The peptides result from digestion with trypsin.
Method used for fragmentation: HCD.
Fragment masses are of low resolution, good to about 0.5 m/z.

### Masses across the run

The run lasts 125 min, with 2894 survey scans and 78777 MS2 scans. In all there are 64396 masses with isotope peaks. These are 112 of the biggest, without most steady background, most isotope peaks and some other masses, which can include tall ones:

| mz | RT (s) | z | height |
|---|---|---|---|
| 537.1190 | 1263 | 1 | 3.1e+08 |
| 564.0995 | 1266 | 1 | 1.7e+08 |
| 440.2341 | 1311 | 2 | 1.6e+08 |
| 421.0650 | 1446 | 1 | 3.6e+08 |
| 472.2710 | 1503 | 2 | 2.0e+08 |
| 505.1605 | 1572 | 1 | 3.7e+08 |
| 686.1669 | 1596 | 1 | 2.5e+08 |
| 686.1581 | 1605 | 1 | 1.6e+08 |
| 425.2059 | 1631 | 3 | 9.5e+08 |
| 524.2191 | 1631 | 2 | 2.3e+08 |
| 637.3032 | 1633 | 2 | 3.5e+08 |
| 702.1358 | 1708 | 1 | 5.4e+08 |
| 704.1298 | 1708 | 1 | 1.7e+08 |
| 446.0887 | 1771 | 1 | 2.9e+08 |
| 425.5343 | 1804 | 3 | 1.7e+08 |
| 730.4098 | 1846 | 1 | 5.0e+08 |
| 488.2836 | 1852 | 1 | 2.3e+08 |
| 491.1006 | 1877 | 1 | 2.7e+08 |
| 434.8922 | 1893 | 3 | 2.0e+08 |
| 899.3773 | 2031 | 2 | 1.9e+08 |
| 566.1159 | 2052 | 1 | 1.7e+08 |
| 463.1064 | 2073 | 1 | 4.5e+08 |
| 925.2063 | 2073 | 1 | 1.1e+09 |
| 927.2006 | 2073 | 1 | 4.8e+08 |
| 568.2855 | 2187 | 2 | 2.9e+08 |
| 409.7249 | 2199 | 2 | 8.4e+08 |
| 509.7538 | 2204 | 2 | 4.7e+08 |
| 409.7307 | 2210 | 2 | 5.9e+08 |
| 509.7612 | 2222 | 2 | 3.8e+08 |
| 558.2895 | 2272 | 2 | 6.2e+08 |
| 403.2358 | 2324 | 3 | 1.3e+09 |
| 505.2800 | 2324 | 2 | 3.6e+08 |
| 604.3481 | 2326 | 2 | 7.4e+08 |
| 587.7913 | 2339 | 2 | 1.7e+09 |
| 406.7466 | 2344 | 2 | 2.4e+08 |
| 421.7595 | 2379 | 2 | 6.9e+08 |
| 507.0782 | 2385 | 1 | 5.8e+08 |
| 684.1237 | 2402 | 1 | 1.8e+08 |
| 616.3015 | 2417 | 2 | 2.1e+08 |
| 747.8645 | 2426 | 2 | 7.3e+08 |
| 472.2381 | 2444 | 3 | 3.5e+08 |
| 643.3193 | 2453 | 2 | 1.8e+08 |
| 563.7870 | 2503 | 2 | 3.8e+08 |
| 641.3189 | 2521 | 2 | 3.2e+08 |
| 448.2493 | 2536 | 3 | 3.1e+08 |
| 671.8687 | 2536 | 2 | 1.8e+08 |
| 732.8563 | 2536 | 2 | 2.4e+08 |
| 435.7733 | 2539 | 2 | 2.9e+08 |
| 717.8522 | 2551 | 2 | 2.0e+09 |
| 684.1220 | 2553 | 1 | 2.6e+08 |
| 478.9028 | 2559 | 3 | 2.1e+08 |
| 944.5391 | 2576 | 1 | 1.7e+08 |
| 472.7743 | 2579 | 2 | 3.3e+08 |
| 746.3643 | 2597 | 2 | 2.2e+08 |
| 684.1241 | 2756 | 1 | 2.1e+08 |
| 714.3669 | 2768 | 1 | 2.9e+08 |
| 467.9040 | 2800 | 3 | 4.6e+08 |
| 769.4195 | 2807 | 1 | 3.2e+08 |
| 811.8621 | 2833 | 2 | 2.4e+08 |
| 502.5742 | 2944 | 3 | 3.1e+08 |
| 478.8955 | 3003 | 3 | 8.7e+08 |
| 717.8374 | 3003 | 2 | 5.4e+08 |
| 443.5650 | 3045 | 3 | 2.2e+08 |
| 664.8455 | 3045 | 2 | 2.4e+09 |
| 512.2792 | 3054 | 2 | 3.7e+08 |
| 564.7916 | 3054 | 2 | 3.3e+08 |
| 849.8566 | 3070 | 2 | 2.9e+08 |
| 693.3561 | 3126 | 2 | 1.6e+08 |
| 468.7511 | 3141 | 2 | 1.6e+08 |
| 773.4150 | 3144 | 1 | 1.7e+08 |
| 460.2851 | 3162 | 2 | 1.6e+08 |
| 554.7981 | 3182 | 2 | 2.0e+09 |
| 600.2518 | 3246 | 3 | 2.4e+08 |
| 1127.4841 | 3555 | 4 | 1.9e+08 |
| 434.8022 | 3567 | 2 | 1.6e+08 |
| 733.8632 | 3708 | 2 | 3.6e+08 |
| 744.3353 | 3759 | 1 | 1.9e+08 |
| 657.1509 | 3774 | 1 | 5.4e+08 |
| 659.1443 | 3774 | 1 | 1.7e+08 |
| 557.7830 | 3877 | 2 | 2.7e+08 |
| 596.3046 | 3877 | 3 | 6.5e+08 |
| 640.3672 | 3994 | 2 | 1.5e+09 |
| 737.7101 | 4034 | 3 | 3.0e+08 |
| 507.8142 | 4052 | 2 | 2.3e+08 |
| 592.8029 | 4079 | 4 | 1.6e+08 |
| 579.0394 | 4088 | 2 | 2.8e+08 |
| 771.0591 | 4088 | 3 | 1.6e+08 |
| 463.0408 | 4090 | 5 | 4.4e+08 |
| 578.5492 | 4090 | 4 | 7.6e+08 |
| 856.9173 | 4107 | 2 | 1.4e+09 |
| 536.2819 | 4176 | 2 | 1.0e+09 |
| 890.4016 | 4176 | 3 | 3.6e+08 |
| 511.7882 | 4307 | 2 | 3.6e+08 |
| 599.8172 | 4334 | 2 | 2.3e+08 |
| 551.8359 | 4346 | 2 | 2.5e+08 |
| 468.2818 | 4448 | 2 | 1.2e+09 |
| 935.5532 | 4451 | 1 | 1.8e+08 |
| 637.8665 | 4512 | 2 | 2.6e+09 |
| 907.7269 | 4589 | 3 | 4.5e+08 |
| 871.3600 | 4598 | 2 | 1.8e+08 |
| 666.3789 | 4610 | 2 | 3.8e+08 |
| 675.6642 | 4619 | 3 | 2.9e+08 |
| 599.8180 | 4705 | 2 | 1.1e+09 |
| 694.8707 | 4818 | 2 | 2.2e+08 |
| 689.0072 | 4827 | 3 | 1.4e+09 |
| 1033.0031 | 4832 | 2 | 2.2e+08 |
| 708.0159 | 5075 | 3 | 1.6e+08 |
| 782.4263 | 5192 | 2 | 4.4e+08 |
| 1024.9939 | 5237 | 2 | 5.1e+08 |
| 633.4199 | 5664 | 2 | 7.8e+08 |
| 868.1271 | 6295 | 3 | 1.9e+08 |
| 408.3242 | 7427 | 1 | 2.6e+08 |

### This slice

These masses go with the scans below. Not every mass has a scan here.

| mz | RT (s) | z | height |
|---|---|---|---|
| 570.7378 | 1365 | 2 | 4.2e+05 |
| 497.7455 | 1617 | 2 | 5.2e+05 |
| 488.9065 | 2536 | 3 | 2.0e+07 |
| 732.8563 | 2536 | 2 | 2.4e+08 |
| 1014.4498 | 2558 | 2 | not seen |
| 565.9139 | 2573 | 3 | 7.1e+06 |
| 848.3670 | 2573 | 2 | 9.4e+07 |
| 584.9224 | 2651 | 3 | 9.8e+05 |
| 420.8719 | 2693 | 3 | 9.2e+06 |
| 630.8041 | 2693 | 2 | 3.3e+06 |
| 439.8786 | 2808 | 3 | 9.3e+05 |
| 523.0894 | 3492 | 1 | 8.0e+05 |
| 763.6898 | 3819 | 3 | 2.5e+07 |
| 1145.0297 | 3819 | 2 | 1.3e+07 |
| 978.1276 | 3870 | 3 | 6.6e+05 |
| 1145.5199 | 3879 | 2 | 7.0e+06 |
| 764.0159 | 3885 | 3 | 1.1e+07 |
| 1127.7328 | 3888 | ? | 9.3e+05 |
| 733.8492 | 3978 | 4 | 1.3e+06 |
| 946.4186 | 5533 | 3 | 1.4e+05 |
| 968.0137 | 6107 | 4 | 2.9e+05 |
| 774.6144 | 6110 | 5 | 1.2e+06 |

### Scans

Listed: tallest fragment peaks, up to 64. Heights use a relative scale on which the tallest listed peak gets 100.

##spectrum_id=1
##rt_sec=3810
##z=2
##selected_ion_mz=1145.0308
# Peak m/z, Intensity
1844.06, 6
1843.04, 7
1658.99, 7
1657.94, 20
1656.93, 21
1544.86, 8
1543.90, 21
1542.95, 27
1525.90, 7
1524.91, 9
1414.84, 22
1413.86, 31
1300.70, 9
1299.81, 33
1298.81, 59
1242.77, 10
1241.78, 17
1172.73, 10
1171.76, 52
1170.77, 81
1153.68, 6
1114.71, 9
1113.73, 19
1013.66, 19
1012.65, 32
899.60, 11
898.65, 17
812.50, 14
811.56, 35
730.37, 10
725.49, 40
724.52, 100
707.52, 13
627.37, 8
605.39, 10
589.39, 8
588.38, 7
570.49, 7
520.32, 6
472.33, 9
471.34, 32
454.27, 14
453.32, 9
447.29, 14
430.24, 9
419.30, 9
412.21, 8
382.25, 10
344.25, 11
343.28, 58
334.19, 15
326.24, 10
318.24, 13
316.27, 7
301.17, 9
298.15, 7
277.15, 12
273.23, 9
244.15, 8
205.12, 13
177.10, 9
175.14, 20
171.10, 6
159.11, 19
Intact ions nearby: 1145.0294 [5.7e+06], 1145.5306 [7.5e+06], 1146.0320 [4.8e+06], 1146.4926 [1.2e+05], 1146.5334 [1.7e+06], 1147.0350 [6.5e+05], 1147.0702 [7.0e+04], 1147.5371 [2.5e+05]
Peak identities: 175.14 -> y1 +R, 343.28 -> y3 +PA, 471.34 -> y4 +Q, 570.49 -> y5 +V, 627.37 -> y6 +G, 724.52 -> y7 +P, 811.56 -> y8 +S, 898.65 -> y9 +S, 1012.65 -> y10 +N, 1113.73 -> y11 +T, 1170.77 -> y12 +G, 1241.78 -> y13 +A, 1298.81 -> y14 +G, 1413.86 -> y15 +D, 1542.95 -> y16 +E, 1656.93 -> y17 +N, 1843.04 -> y18 +W, 171.10 -> b2 +IG, 318.24 -> b3 +F, 447.29 -> b4 +E, 326.24 -> y3-NH3, 453.32 -> y4-H2O, 1153.68 -> y12-NH3, 1524.91 -> y16-H2O, 730.37 -> b6-NH3, 419.30 -> a4, 605.39 -> a5, 707.52 -> y7-NH3 or y15²⁺, 159.11 -> immonium W, 472.33 -> y4 isotope, 725.49 -> y7 isotope, 812.50 -> y8 isotope, 899.60 -> y9 isotope, 1013.66 -> y10 isotope, 1114.71 -> y11 isotope, 1171.76 -> y12 isotope, 1242.77 -> y13 isotope, 1299.81 -> y14 isotope, 1414.84 -> y15 isotope, 1543.90 -> y16 isotope, 1657.94 -> y17 isotope, 1844.06 -> y18 isotope
Proposed peptides: {"IGFEWNEDGAGTNSSPGVQPAR": "99%"}

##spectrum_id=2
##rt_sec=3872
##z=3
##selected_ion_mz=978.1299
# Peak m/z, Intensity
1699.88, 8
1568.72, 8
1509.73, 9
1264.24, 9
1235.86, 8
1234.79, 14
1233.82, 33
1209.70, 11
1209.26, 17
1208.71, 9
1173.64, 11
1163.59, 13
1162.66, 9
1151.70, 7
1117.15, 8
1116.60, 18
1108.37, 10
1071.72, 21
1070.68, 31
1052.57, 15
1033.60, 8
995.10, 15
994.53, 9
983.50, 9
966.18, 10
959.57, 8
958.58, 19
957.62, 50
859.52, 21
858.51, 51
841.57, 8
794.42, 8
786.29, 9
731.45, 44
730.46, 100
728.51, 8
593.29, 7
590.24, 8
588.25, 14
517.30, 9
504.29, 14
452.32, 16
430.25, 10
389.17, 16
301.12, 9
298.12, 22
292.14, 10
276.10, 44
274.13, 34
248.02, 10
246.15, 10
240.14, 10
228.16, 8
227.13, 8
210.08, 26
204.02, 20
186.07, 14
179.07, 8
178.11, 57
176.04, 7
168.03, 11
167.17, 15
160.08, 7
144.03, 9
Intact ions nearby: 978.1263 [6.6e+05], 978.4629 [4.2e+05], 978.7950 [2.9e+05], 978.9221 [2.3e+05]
Peak identities: 504.29 -> y4, 730.46 -> y6 +PE, 858.51 -> y7 +K, 957.62 -> y8 +V, 1070.68 -> y9 +L, 1233.82 -> y10 +Y, 966.18 -> y16²⁺, 994.53 -> y17²⁺ +G, 1116.60 -> y19²⁺ +ED, 1208.71 -> y21²⁺ +AL, 276.10 -> b2 +DC(cam), 389.17 -> b3 +L, 517.30 -> b4 +Q, 588.25 -> b5 +A, 1699.88 -> b15, 1568.72 -> b14-H2O, 731.45 -> y6 isotope, 859.52 -> y7 isotope, 958.58 -> y8 isotope, 1071.72 -> y9 isotope, 1234.79 -> y10 isotope
Proposed peptides: {"DC(cam)LQALEDGH(cam)DTSSIYLVKPENTNR": "50%", "DC(cam)LQALEDGHD(cam)TSSIYLVKPENTNR": "10%"}
The peaks do not settle the modification site.

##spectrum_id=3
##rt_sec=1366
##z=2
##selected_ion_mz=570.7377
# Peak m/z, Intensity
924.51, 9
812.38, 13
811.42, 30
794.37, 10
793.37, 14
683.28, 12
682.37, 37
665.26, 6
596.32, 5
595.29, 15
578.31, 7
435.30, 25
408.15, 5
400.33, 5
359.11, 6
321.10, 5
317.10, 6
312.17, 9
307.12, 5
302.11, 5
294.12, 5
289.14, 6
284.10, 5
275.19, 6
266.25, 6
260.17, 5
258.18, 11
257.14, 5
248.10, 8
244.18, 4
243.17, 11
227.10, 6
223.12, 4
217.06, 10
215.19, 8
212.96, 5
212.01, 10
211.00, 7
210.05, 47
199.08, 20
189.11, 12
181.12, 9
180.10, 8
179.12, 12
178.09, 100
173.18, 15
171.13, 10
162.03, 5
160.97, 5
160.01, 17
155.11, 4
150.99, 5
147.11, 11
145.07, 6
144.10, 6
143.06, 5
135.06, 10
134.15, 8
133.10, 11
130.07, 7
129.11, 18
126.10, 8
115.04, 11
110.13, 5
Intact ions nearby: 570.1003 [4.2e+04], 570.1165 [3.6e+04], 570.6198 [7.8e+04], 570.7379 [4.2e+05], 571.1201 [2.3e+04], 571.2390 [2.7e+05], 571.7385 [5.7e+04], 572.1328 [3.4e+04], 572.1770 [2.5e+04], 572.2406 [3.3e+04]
Peak identities: 147.11 -> y1 +K, 275.19 -> y2 +Q, 435.30 -> y3 +C(cam), 595.29 -> y4 +C(cam), 682.37 -> y5 +S, 811.42 -> y6 +E, 924.51 -> y7 +L, 217.06 -> b2 +ES, 257.14 -> y2-H2O, 258.18 -> y2-NH3, 578.31 -> y4-NH3, 665.26 -> y5-NH3, 793.37 -> y6-H2O, 199.08 -> b2-H2O, 312.17 -> b3-H2O, 189.11 -> a2, 596.32 -> y4 isotope, 683.28 -> y5 isotope, 812.38 -> y6 isotope
Proposed peptides: {"ESLESC(cam)C(cam)QK": "99%"}

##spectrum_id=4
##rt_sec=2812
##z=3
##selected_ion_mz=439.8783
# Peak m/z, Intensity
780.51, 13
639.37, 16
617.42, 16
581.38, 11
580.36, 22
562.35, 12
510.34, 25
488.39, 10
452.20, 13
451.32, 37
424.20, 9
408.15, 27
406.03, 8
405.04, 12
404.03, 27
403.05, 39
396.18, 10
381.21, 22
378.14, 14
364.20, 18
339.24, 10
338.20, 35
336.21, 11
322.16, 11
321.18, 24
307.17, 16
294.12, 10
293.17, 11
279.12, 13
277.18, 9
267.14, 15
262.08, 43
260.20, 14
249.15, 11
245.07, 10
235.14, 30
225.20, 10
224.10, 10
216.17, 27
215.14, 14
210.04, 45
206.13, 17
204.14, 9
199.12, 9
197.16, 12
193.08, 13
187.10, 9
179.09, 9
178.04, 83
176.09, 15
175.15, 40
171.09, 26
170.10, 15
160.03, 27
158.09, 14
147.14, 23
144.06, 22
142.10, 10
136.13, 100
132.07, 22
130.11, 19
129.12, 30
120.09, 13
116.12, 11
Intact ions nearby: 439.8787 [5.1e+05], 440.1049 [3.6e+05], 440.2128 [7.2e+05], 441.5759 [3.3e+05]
Peak identities: 175.15 -> y1 +R, 338.20 -> y2 +Y, 451.32 -> y3 +I, 580.36 -> y4 +E, 381.21 -> b2 +WH(cam), 510.34 -> b3 +E, 639.37 -> b4 +E, 158.09 -> y1-NH3, 321.18 -> y2-NH3, 136.13 -> immonium Y, 452.20 -> y3 isotope, 581.38 -> y4 isotope
Proposed peptides: {"WH(cam)EEVEIYR": "60%", "(cam)-WHEEVEIYR": "10%"}
The peaks do not settle the modification site.

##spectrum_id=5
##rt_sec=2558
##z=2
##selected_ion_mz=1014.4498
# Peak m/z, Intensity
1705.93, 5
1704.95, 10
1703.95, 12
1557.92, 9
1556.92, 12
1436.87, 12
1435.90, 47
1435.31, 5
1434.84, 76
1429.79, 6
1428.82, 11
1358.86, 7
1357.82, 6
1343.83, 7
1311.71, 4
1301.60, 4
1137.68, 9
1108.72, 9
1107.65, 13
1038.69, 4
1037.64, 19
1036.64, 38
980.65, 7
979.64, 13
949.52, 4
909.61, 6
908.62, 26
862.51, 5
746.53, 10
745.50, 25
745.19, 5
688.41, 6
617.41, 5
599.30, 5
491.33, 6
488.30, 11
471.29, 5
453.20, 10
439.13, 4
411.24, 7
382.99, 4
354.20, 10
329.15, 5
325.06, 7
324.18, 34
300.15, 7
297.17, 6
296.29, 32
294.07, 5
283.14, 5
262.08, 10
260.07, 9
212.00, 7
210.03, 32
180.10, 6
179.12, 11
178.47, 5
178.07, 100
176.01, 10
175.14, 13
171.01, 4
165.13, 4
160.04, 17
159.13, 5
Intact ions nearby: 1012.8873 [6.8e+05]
Peak identities: 175.14 -> y1 +R, 262.08 -> y2 +S, 491.33 -> y5 +AGT, 1137.68 -> y12, 1357.82 -> y14 +GY, 1428.82 -> y15 +A, 1556.92 -> y16 +Q, 1703.95 -> y17 +F, 324.18 -> b2 +HW, 471.29 -> b3 +F, 599.30 -> b4 +Q, 453.20 -> b3-H2O, 296.29 -> a2, 159.13 -> immonium W, 1429.79 -> y15 isotope, 1557.92 -> y16 isotope, 1704.95 -> y17 isotope
Proposed peptides: {"HWFQAGYSTSGANEAGTSR via the M+1 peak": "70%"}

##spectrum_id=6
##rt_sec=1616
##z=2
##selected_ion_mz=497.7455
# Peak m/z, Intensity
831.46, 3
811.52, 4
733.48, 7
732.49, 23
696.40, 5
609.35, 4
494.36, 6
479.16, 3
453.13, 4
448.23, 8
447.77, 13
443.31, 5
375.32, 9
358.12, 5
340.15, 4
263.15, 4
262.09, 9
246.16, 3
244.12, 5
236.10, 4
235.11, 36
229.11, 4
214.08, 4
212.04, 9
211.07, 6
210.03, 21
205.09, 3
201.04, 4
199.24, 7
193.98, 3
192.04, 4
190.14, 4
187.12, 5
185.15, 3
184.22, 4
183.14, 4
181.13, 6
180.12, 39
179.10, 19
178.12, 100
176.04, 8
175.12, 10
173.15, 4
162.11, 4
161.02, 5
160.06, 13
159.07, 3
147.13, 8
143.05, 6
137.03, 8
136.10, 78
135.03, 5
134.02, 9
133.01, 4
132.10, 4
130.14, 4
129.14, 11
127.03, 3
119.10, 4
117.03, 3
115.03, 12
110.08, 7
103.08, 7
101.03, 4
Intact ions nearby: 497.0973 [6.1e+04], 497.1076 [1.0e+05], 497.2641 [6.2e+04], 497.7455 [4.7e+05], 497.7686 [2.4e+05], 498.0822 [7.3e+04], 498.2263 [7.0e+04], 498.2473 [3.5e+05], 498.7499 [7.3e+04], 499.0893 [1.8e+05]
Peak identities: 147.13 -> y1 +K, 262.09 -> y2 +D, 375.32 -> y3 +L, 732.49 -> y8, 831.46 -> y9 +V, 129.14 -> y1-H2O, 235.11 -> a2
Proposed peptides: {"YVGGGGELDK": "99%"}

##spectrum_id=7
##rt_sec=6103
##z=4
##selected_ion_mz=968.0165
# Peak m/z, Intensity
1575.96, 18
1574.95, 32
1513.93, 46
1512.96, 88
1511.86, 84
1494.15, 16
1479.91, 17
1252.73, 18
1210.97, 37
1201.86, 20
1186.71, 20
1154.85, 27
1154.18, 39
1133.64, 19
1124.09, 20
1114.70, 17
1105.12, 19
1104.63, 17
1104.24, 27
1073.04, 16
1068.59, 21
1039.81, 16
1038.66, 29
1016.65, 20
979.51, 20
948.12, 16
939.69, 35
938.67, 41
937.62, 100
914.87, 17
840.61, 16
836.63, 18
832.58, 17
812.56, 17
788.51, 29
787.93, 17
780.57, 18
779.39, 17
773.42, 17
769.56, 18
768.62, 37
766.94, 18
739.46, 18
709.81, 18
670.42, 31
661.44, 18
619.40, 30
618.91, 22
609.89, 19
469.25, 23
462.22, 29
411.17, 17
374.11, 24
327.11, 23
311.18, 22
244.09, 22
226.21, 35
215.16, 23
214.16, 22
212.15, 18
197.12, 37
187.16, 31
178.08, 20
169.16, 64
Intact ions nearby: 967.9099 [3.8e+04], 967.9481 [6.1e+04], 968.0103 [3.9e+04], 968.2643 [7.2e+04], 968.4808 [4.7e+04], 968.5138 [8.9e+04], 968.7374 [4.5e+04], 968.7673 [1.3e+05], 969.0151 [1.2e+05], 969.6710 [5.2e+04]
Peak identities: 462.22 -> y4, 670.42 -> y6 +HA, 840.61 -> y8 +AV, 937.62 -> y9 +P, 469.25 -> y9²⁺, 1038.66 -> y10 +T, 1511.86 -> y14, 1104.24 -> y20²⁺, 215.16 -> b2 +VD, 411.17 -> b4 +PV, 187.16 -> a2, 938.67 -> y9 isotope, 1039.81 -> y10 isotope, 1512.96 -> y14 isotope
Proposed peptides: {"VDPVNFKLLSHSLLVTLAC(cam)HLPNDFTPAVHASLDK": "90%"}

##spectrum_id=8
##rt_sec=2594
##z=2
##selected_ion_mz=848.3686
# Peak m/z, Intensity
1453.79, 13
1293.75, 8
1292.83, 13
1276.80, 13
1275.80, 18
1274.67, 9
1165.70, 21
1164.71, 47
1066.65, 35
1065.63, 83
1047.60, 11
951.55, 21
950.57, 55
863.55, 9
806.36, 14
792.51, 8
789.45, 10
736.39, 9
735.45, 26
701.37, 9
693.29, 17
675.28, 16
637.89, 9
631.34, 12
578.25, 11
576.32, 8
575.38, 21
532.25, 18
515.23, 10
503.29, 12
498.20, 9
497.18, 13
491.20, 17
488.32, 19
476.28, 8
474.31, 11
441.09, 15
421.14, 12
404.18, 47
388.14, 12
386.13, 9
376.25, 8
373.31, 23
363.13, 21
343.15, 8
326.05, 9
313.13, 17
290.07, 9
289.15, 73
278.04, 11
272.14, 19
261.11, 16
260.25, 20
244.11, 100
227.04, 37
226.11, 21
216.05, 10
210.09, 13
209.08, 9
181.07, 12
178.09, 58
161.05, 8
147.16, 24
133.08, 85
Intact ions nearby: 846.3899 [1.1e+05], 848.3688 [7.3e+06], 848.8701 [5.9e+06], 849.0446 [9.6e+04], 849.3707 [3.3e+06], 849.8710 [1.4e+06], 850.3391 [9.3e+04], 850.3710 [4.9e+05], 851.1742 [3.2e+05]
Peak identities: 147.16 -> y1 +K, 260.25 -> y2 +L, 373.31 -> y3 +L, 488.32 -> y4 +D, 575.38 -> y5 +S, 735.45 -> y6 +C(cam), 863.55 -> y7 +Q, 950.57 -> y8 +S, 1065.63 -> y9 +D, 1164.71 -> y10 +V, 244.11 -> b2 +DQ, 404.18 -> b3 +C(cam), 532.25 -> b4 +Q, 631.34 -> b5 +V, 1274.67 -> y11-H2O, 226.11 -> b2-H2O, 227.04 -> b2-NH3, 386.13 -> b3-H2O, 515.23 -> b4-NH3, 216.05 -> a2, 376.25 -> a3, 576.32 -> y5 isotope, 736.39 -> y6 isotope, 951.55 -> y8 isotope, 1066.65 -> y9 isotope, 1165.70 -> y10 isotope
Proposed peptides: {"DQC(cam)QVDSQC(cam)SDLLK": "99%"}

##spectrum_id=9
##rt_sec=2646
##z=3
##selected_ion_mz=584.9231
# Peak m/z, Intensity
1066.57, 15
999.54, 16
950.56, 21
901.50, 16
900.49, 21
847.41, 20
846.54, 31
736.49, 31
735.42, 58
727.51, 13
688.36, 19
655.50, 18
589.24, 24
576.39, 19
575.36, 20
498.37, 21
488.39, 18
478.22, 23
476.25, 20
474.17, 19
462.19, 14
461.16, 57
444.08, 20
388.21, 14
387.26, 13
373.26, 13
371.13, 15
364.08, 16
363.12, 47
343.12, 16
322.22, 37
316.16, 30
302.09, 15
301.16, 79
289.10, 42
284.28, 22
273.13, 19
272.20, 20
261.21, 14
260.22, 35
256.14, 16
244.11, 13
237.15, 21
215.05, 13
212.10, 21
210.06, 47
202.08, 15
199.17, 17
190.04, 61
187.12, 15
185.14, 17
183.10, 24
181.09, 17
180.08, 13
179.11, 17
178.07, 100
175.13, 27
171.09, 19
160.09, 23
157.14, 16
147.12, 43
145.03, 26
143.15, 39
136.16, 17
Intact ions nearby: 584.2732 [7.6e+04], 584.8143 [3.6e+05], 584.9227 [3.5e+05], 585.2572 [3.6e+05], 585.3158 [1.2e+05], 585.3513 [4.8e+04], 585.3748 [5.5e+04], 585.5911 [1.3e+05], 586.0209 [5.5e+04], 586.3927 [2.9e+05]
Compared with scan 8, this peptide measures about 57.02 Da heavier. Recurring here: scan 8's y1, y2, y3, y4, y5, y6 and y8. Shifted by that mass: that scan's b2 to 301.16, b3 to 461.16, b4 to 589.24, b5 to 688.36.
Peak identities: 147.12 -> y1 +K, 260.22 -> y2 +L, 373.26 -> y3 +L, 488.39 -> y4 +D, 575.36 -> y5 +S, 735.42 -> y6 +C(cam), 950.56 -> y8 +SQ, 301.16 -> b2 +(cam)-DQ, 461.16 -> b3 +C(cam), 589.24 -> b4 +Q, 688.36 -> b5 +V, 145.03 -> a1, 462.19 -> b3 isotope, 736.49 -> y6 isotope
Proposed peptides: {"(cam)-DQC(cam)QVDSQC(cam)SDLLK": "65%", "D(cam)QC(cam)QVDSQC(cam)SDLLK": "5%"}
The peaks do not settle the modification site.

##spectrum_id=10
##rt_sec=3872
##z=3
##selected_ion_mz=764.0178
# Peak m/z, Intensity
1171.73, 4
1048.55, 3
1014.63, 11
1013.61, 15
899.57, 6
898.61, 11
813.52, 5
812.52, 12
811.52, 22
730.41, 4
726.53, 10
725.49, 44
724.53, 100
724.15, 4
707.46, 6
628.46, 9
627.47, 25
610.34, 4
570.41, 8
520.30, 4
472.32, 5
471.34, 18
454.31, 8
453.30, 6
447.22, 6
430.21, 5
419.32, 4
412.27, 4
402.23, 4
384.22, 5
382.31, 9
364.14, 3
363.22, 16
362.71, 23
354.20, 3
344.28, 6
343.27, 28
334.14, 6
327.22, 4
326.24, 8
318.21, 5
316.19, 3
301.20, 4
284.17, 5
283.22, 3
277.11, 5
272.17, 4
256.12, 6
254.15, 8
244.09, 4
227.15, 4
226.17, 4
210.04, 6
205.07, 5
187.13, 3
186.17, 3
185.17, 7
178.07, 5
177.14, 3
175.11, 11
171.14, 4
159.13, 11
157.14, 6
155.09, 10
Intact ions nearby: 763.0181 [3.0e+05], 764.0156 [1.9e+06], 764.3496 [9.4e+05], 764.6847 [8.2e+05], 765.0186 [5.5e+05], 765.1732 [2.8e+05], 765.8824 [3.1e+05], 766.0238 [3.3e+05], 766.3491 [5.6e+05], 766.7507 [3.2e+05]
Against scan 1, the neutral mass is about 0.98 Da heavier. The peaks in common include that scan's y1, y3, y4, y5, y6, y7, y8 and y9.
Peak identities: 175.11 -> y1 +R, 343.27 -> y3 +PA, 471.34 -> y4 +Q, 570.41 -> y5 +V, 627.47 -> y6 +G, 724.53 -> y7 +P, 362.71 -> y7²⁺, 811.52 -> y8 +S, 898.61 -> y9 +S, 1013.61 -> y10 +N(deam), 1171.73 -> y12 +GT, 171.14 -> b2 +IG, 318.21 -> b3 +F, 447.22 -> b4 +E, 1048.55 -> b9, 157.14 -> y1-H2O, 326.24 -> y3-NH3, 453.30 -> y4-H2O, 454.31 -> y4-NH3, 707.46 -> y7-NH3, 730.41 -> b6-NH3, 419.32 -> a4, 159.13 -> immonium W, 472.32 -> y4 isotope, 628.46 -> y6 isotope, 725.49 -> y7 isotope, 812.52 -> y8 isotope, 899.57 -> y9 isotope, 1014.63 -> y10 isotope
Proposed peptides: {"IGFEWNEDGAGTN(deam)SSPGVQPAR": "90%"}

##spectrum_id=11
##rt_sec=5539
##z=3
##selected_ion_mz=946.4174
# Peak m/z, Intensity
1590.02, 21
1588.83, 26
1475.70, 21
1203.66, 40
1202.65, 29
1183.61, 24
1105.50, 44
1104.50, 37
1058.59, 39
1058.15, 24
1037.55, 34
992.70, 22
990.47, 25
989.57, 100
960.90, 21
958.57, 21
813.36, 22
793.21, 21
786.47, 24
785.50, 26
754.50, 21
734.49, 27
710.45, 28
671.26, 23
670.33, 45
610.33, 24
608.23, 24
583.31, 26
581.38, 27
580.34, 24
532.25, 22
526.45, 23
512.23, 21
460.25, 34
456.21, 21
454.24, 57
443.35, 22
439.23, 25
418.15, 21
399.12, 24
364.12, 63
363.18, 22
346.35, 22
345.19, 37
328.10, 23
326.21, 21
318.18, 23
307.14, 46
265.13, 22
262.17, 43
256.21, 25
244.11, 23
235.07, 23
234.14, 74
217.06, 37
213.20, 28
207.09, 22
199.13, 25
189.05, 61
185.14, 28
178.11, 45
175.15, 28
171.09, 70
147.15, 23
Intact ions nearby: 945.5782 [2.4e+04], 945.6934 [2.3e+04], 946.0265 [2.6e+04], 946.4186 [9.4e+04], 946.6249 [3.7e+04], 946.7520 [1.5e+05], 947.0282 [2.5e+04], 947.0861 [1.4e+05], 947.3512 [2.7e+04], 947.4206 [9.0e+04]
Peak identities: 147.15 -> y1 +K, 307.14 -> y2 +C(cam), 454.24 -> y3 +F, 583.31 -> y4 +E, 670.33 -> y5 +S, 785.50 -> y6 +D, 989.57 -> y8 +GF, 1104.50 -> y9 +D, 1203.66 -> y10 +V, 1475.70 -> y13 +NSA, 1588.83 -> y14 +L, 262.17 -> b2 +C(cam)T, 363.18 -> b3 +T, 244.11 -> b2-H2O, 345.19 -> b3-H2O, 460.25 -> b4-H2O, 1183.61 -> b22-H2O²⁺, 234.14 -> a2, 671.26 -> y5 isotope, 990.47 -> y8 isotope, 1590.02 -> y14 isotope
Proposed peptides: {"C(cam)TTDFVSLTSHLNSAVDGFDSEFC(cam)K": "99%"}

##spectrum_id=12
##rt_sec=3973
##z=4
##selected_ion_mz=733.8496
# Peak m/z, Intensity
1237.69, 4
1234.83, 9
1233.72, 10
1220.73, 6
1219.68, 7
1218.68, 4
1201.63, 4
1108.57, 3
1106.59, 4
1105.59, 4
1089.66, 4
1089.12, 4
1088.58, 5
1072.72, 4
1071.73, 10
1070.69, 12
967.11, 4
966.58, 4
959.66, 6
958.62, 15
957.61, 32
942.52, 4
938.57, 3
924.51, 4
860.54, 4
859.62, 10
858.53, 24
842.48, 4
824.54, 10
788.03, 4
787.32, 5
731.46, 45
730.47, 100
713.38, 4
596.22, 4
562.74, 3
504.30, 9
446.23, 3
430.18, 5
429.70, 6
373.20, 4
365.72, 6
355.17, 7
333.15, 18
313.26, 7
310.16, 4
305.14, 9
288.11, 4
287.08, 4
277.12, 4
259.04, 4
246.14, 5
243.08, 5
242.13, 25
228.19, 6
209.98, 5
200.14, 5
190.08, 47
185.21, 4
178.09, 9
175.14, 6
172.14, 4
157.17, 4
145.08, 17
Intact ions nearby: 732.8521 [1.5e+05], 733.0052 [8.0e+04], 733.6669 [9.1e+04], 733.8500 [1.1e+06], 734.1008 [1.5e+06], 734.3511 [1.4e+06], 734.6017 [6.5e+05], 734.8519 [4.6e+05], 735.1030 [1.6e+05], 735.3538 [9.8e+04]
Peak identities: 175.14 -> y1 +R, 504.30 -> y4 +NTN, 730.47 -> y6 +PE, 365.72 -> y6²⁺, 858.53 -> y7 +K, 957.61 -> y8 +V, 1070.69 -> y9 +L, 1233.72 -> y10 +Y, 333.15 -> b2 +(cam)-DC(cam), 446.23 -> b3 +L, 157.17 -> y1-H2O, 713.38 -> y6-NH3, 305.14 -> a2, 145.08 -> a1 or y2²⁺, 731.46 -> y6 isotope, 859.62 -> y7 isotope, 958.62 -> y8 isotope, 1234.83 -> y10 isotope
Proposed peptides: {"(cam)-DC(cam)LQALEDGHDTSSIYLVKPENTNR": "30%", "D(cam)C(cam)LQALEDGHDTSSIYLVKPENTNR": "5%"}
The peaks do not settle the modification site.

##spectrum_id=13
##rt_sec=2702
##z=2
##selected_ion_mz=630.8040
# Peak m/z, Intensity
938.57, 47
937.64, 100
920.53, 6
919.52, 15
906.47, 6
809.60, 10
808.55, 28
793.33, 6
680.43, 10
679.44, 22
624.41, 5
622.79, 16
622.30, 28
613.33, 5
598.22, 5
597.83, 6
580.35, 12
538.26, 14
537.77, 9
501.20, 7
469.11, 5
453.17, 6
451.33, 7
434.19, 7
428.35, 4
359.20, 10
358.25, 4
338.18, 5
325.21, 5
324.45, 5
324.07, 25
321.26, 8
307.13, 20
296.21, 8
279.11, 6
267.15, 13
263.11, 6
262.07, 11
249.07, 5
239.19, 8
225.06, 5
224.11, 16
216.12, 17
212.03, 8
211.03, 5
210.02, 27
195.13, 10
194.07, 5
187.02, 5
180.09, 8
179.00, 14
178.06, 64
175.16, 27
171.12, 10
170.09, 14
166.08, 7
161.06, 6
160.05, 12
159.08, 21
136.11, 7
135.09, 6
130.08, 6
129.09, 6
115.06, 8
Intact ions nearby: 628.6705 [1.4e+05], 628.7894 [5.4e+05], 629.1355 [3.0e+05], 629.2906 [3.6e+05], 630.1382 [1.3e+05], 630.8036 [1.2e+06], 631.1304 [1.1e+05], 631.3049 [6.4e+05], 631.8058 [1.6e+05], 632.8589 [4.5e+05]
Peak identities: 175.16 -> y1 +R, 338.18 -> y2 +Y, 451.33 -> y3 +I, 580.35 -> y4 +E, 679.44 -> y5 +V, 808.55 -> y6 +E, 937.64 -> y7 +E, 537.77 -> y8²⁺ +H, 324.07 -> b2 +WH, 453.17 -> b3 +E, 321.26 -> y2-NH3, 434.19 -> y3-NH3, 919.52 -> y7-H2O, 296.21 -> a2, 136.11 -> immonium Y, 680.43 -> y5 isotope, 809.60 -> y6 isotope, 938.57 -> y7 isotope
Proposed peptides: {"WHEEVEIYR": "99%"}

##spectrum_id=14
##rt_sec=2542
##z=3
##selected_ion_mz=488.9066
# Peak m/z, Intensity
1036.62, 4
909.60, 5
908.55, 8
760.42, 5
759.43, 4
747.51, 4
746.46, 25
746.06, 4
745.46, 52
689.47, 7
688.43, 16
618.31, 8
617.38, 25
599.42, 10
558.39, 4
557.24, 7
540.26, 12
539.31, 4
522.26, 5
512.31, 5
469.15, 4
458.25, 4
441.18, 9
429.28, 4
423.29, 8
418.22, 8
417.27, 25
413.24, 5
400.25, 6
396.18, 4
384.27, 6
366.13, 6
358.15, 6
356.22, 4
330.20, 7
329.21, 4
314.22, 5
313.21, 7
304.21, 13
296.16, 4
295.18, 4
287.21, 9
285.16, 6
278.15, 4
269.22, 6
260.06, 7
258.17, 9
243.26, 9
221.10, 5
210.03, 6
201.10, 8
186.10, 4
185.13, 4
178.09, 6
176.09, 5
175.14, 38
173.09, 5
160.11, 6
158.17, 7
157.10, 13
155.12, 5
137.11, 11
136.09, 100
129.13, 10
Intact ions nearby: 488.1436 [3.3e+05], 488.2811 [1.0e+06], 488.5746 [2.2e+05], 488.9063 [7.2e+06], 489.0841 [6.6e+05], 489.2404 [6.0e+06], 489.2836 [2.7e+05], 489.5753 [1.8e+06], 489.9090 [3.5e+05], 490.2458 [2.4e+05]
Peak identities: 175.14 -> y1 +R, 304.21 -> y2 +E, 417.27 -> y3 +L, 617.38 -> y5 +EA, 688.43 -> y6 +A, 745.46 -> y7 +G, 908.55 -> y8 +Y, 1036.62 -> y10 +GA, 157.10 -> b2 +VG, 358.15 -> b4 +SN, 429.28 -> b5 +A, 557.24 -> b7 +GA, 287.21 -> y2-NH3, 400.25 -> y3-NH3, 599.42 -> y5-H2O, 539.31 -> b7-H2O, 540.26 -> b7-NH3, 759.43 -> b9-H2O, 760.42 -> b9-NH3, 129.13 -> a2, 330.20 -> a4, 458.25 -> a6, 136.09 -> immonium Y, 418.22 -> y3 isotope, 618.31 -> y5 isotope, 689.47 -> y6 isotope, 909.60 -> y8 isotope
Proposed peptides: {"VGSNAGAYGAEALER": "99%"}

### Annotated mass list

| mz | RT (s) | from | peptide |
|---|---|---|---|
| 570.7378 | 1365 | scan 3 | ESLESC(cam)C(cam)QK |
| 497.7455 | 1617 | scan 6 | YVGGGGELDK |
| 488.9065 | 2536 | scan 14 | VGSNAGAYGAEALER |
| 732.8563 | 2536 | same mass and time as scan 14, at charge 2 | VGSNAGAYGAEALER |
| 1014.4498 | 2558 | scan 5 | HWFQAGYSTSGANEAGTSR via the M+1 peak (uncertain) |
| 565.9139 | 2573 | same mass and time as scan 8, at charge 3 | DQC(cam)QVDSQC(cam)SDLLK |
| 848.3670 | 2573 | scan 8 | DQC(cam)QVDSQC(cam)SDLLK |
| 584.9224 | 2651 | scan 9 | (cam)-DQC(cam)QVDSQC(cam)SDLLK (uncertain) |
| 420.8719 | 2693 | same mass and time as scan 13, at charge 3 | WHEEVEIYR |
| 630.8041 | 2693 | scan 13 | WHEEVEIYR |
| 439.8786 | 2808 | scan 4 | WH(cam)EEVEIYR (uncertain) |
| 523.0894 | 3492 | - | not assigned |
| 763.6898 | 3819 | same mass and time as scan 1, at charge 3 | IGFEWNEDGAGTNSSPGVQPAR |
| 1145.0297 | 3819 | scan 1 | IGFEWNEDGAGTNSSPGVQPAR |
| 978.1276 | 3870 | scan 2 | DC(cam)LQALEDGH(cam)DTSSIYLVKPENTNR (uncertain) |
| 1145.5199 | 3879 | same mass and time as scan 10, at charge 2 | IGFEWNEDGAGTN(deam)SSPGVQPAR |
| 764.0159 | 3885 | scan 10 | IGFEWNEDGAGTN(deam)SSPGVQPAR |
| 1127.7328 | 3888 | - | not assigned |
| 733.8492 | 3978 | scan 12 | (cam)-DC(cam)LQALEDGHDTSSIYLVKPENTNR (only a guess) |
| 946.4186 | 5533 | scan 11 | C(cam)TTDFVSLTSHLNSAVDGFDSEFC(cam)K |
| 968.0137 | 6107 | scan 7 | VDPVNFKLLSHSLLVTLAC(cam)HLPNDFTPAVHASLDK |
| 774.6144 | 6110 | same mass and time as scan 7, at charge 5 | VDPVNFKLLSHSLLVTLAC(cam)HLPNDFTPAVHASLDK |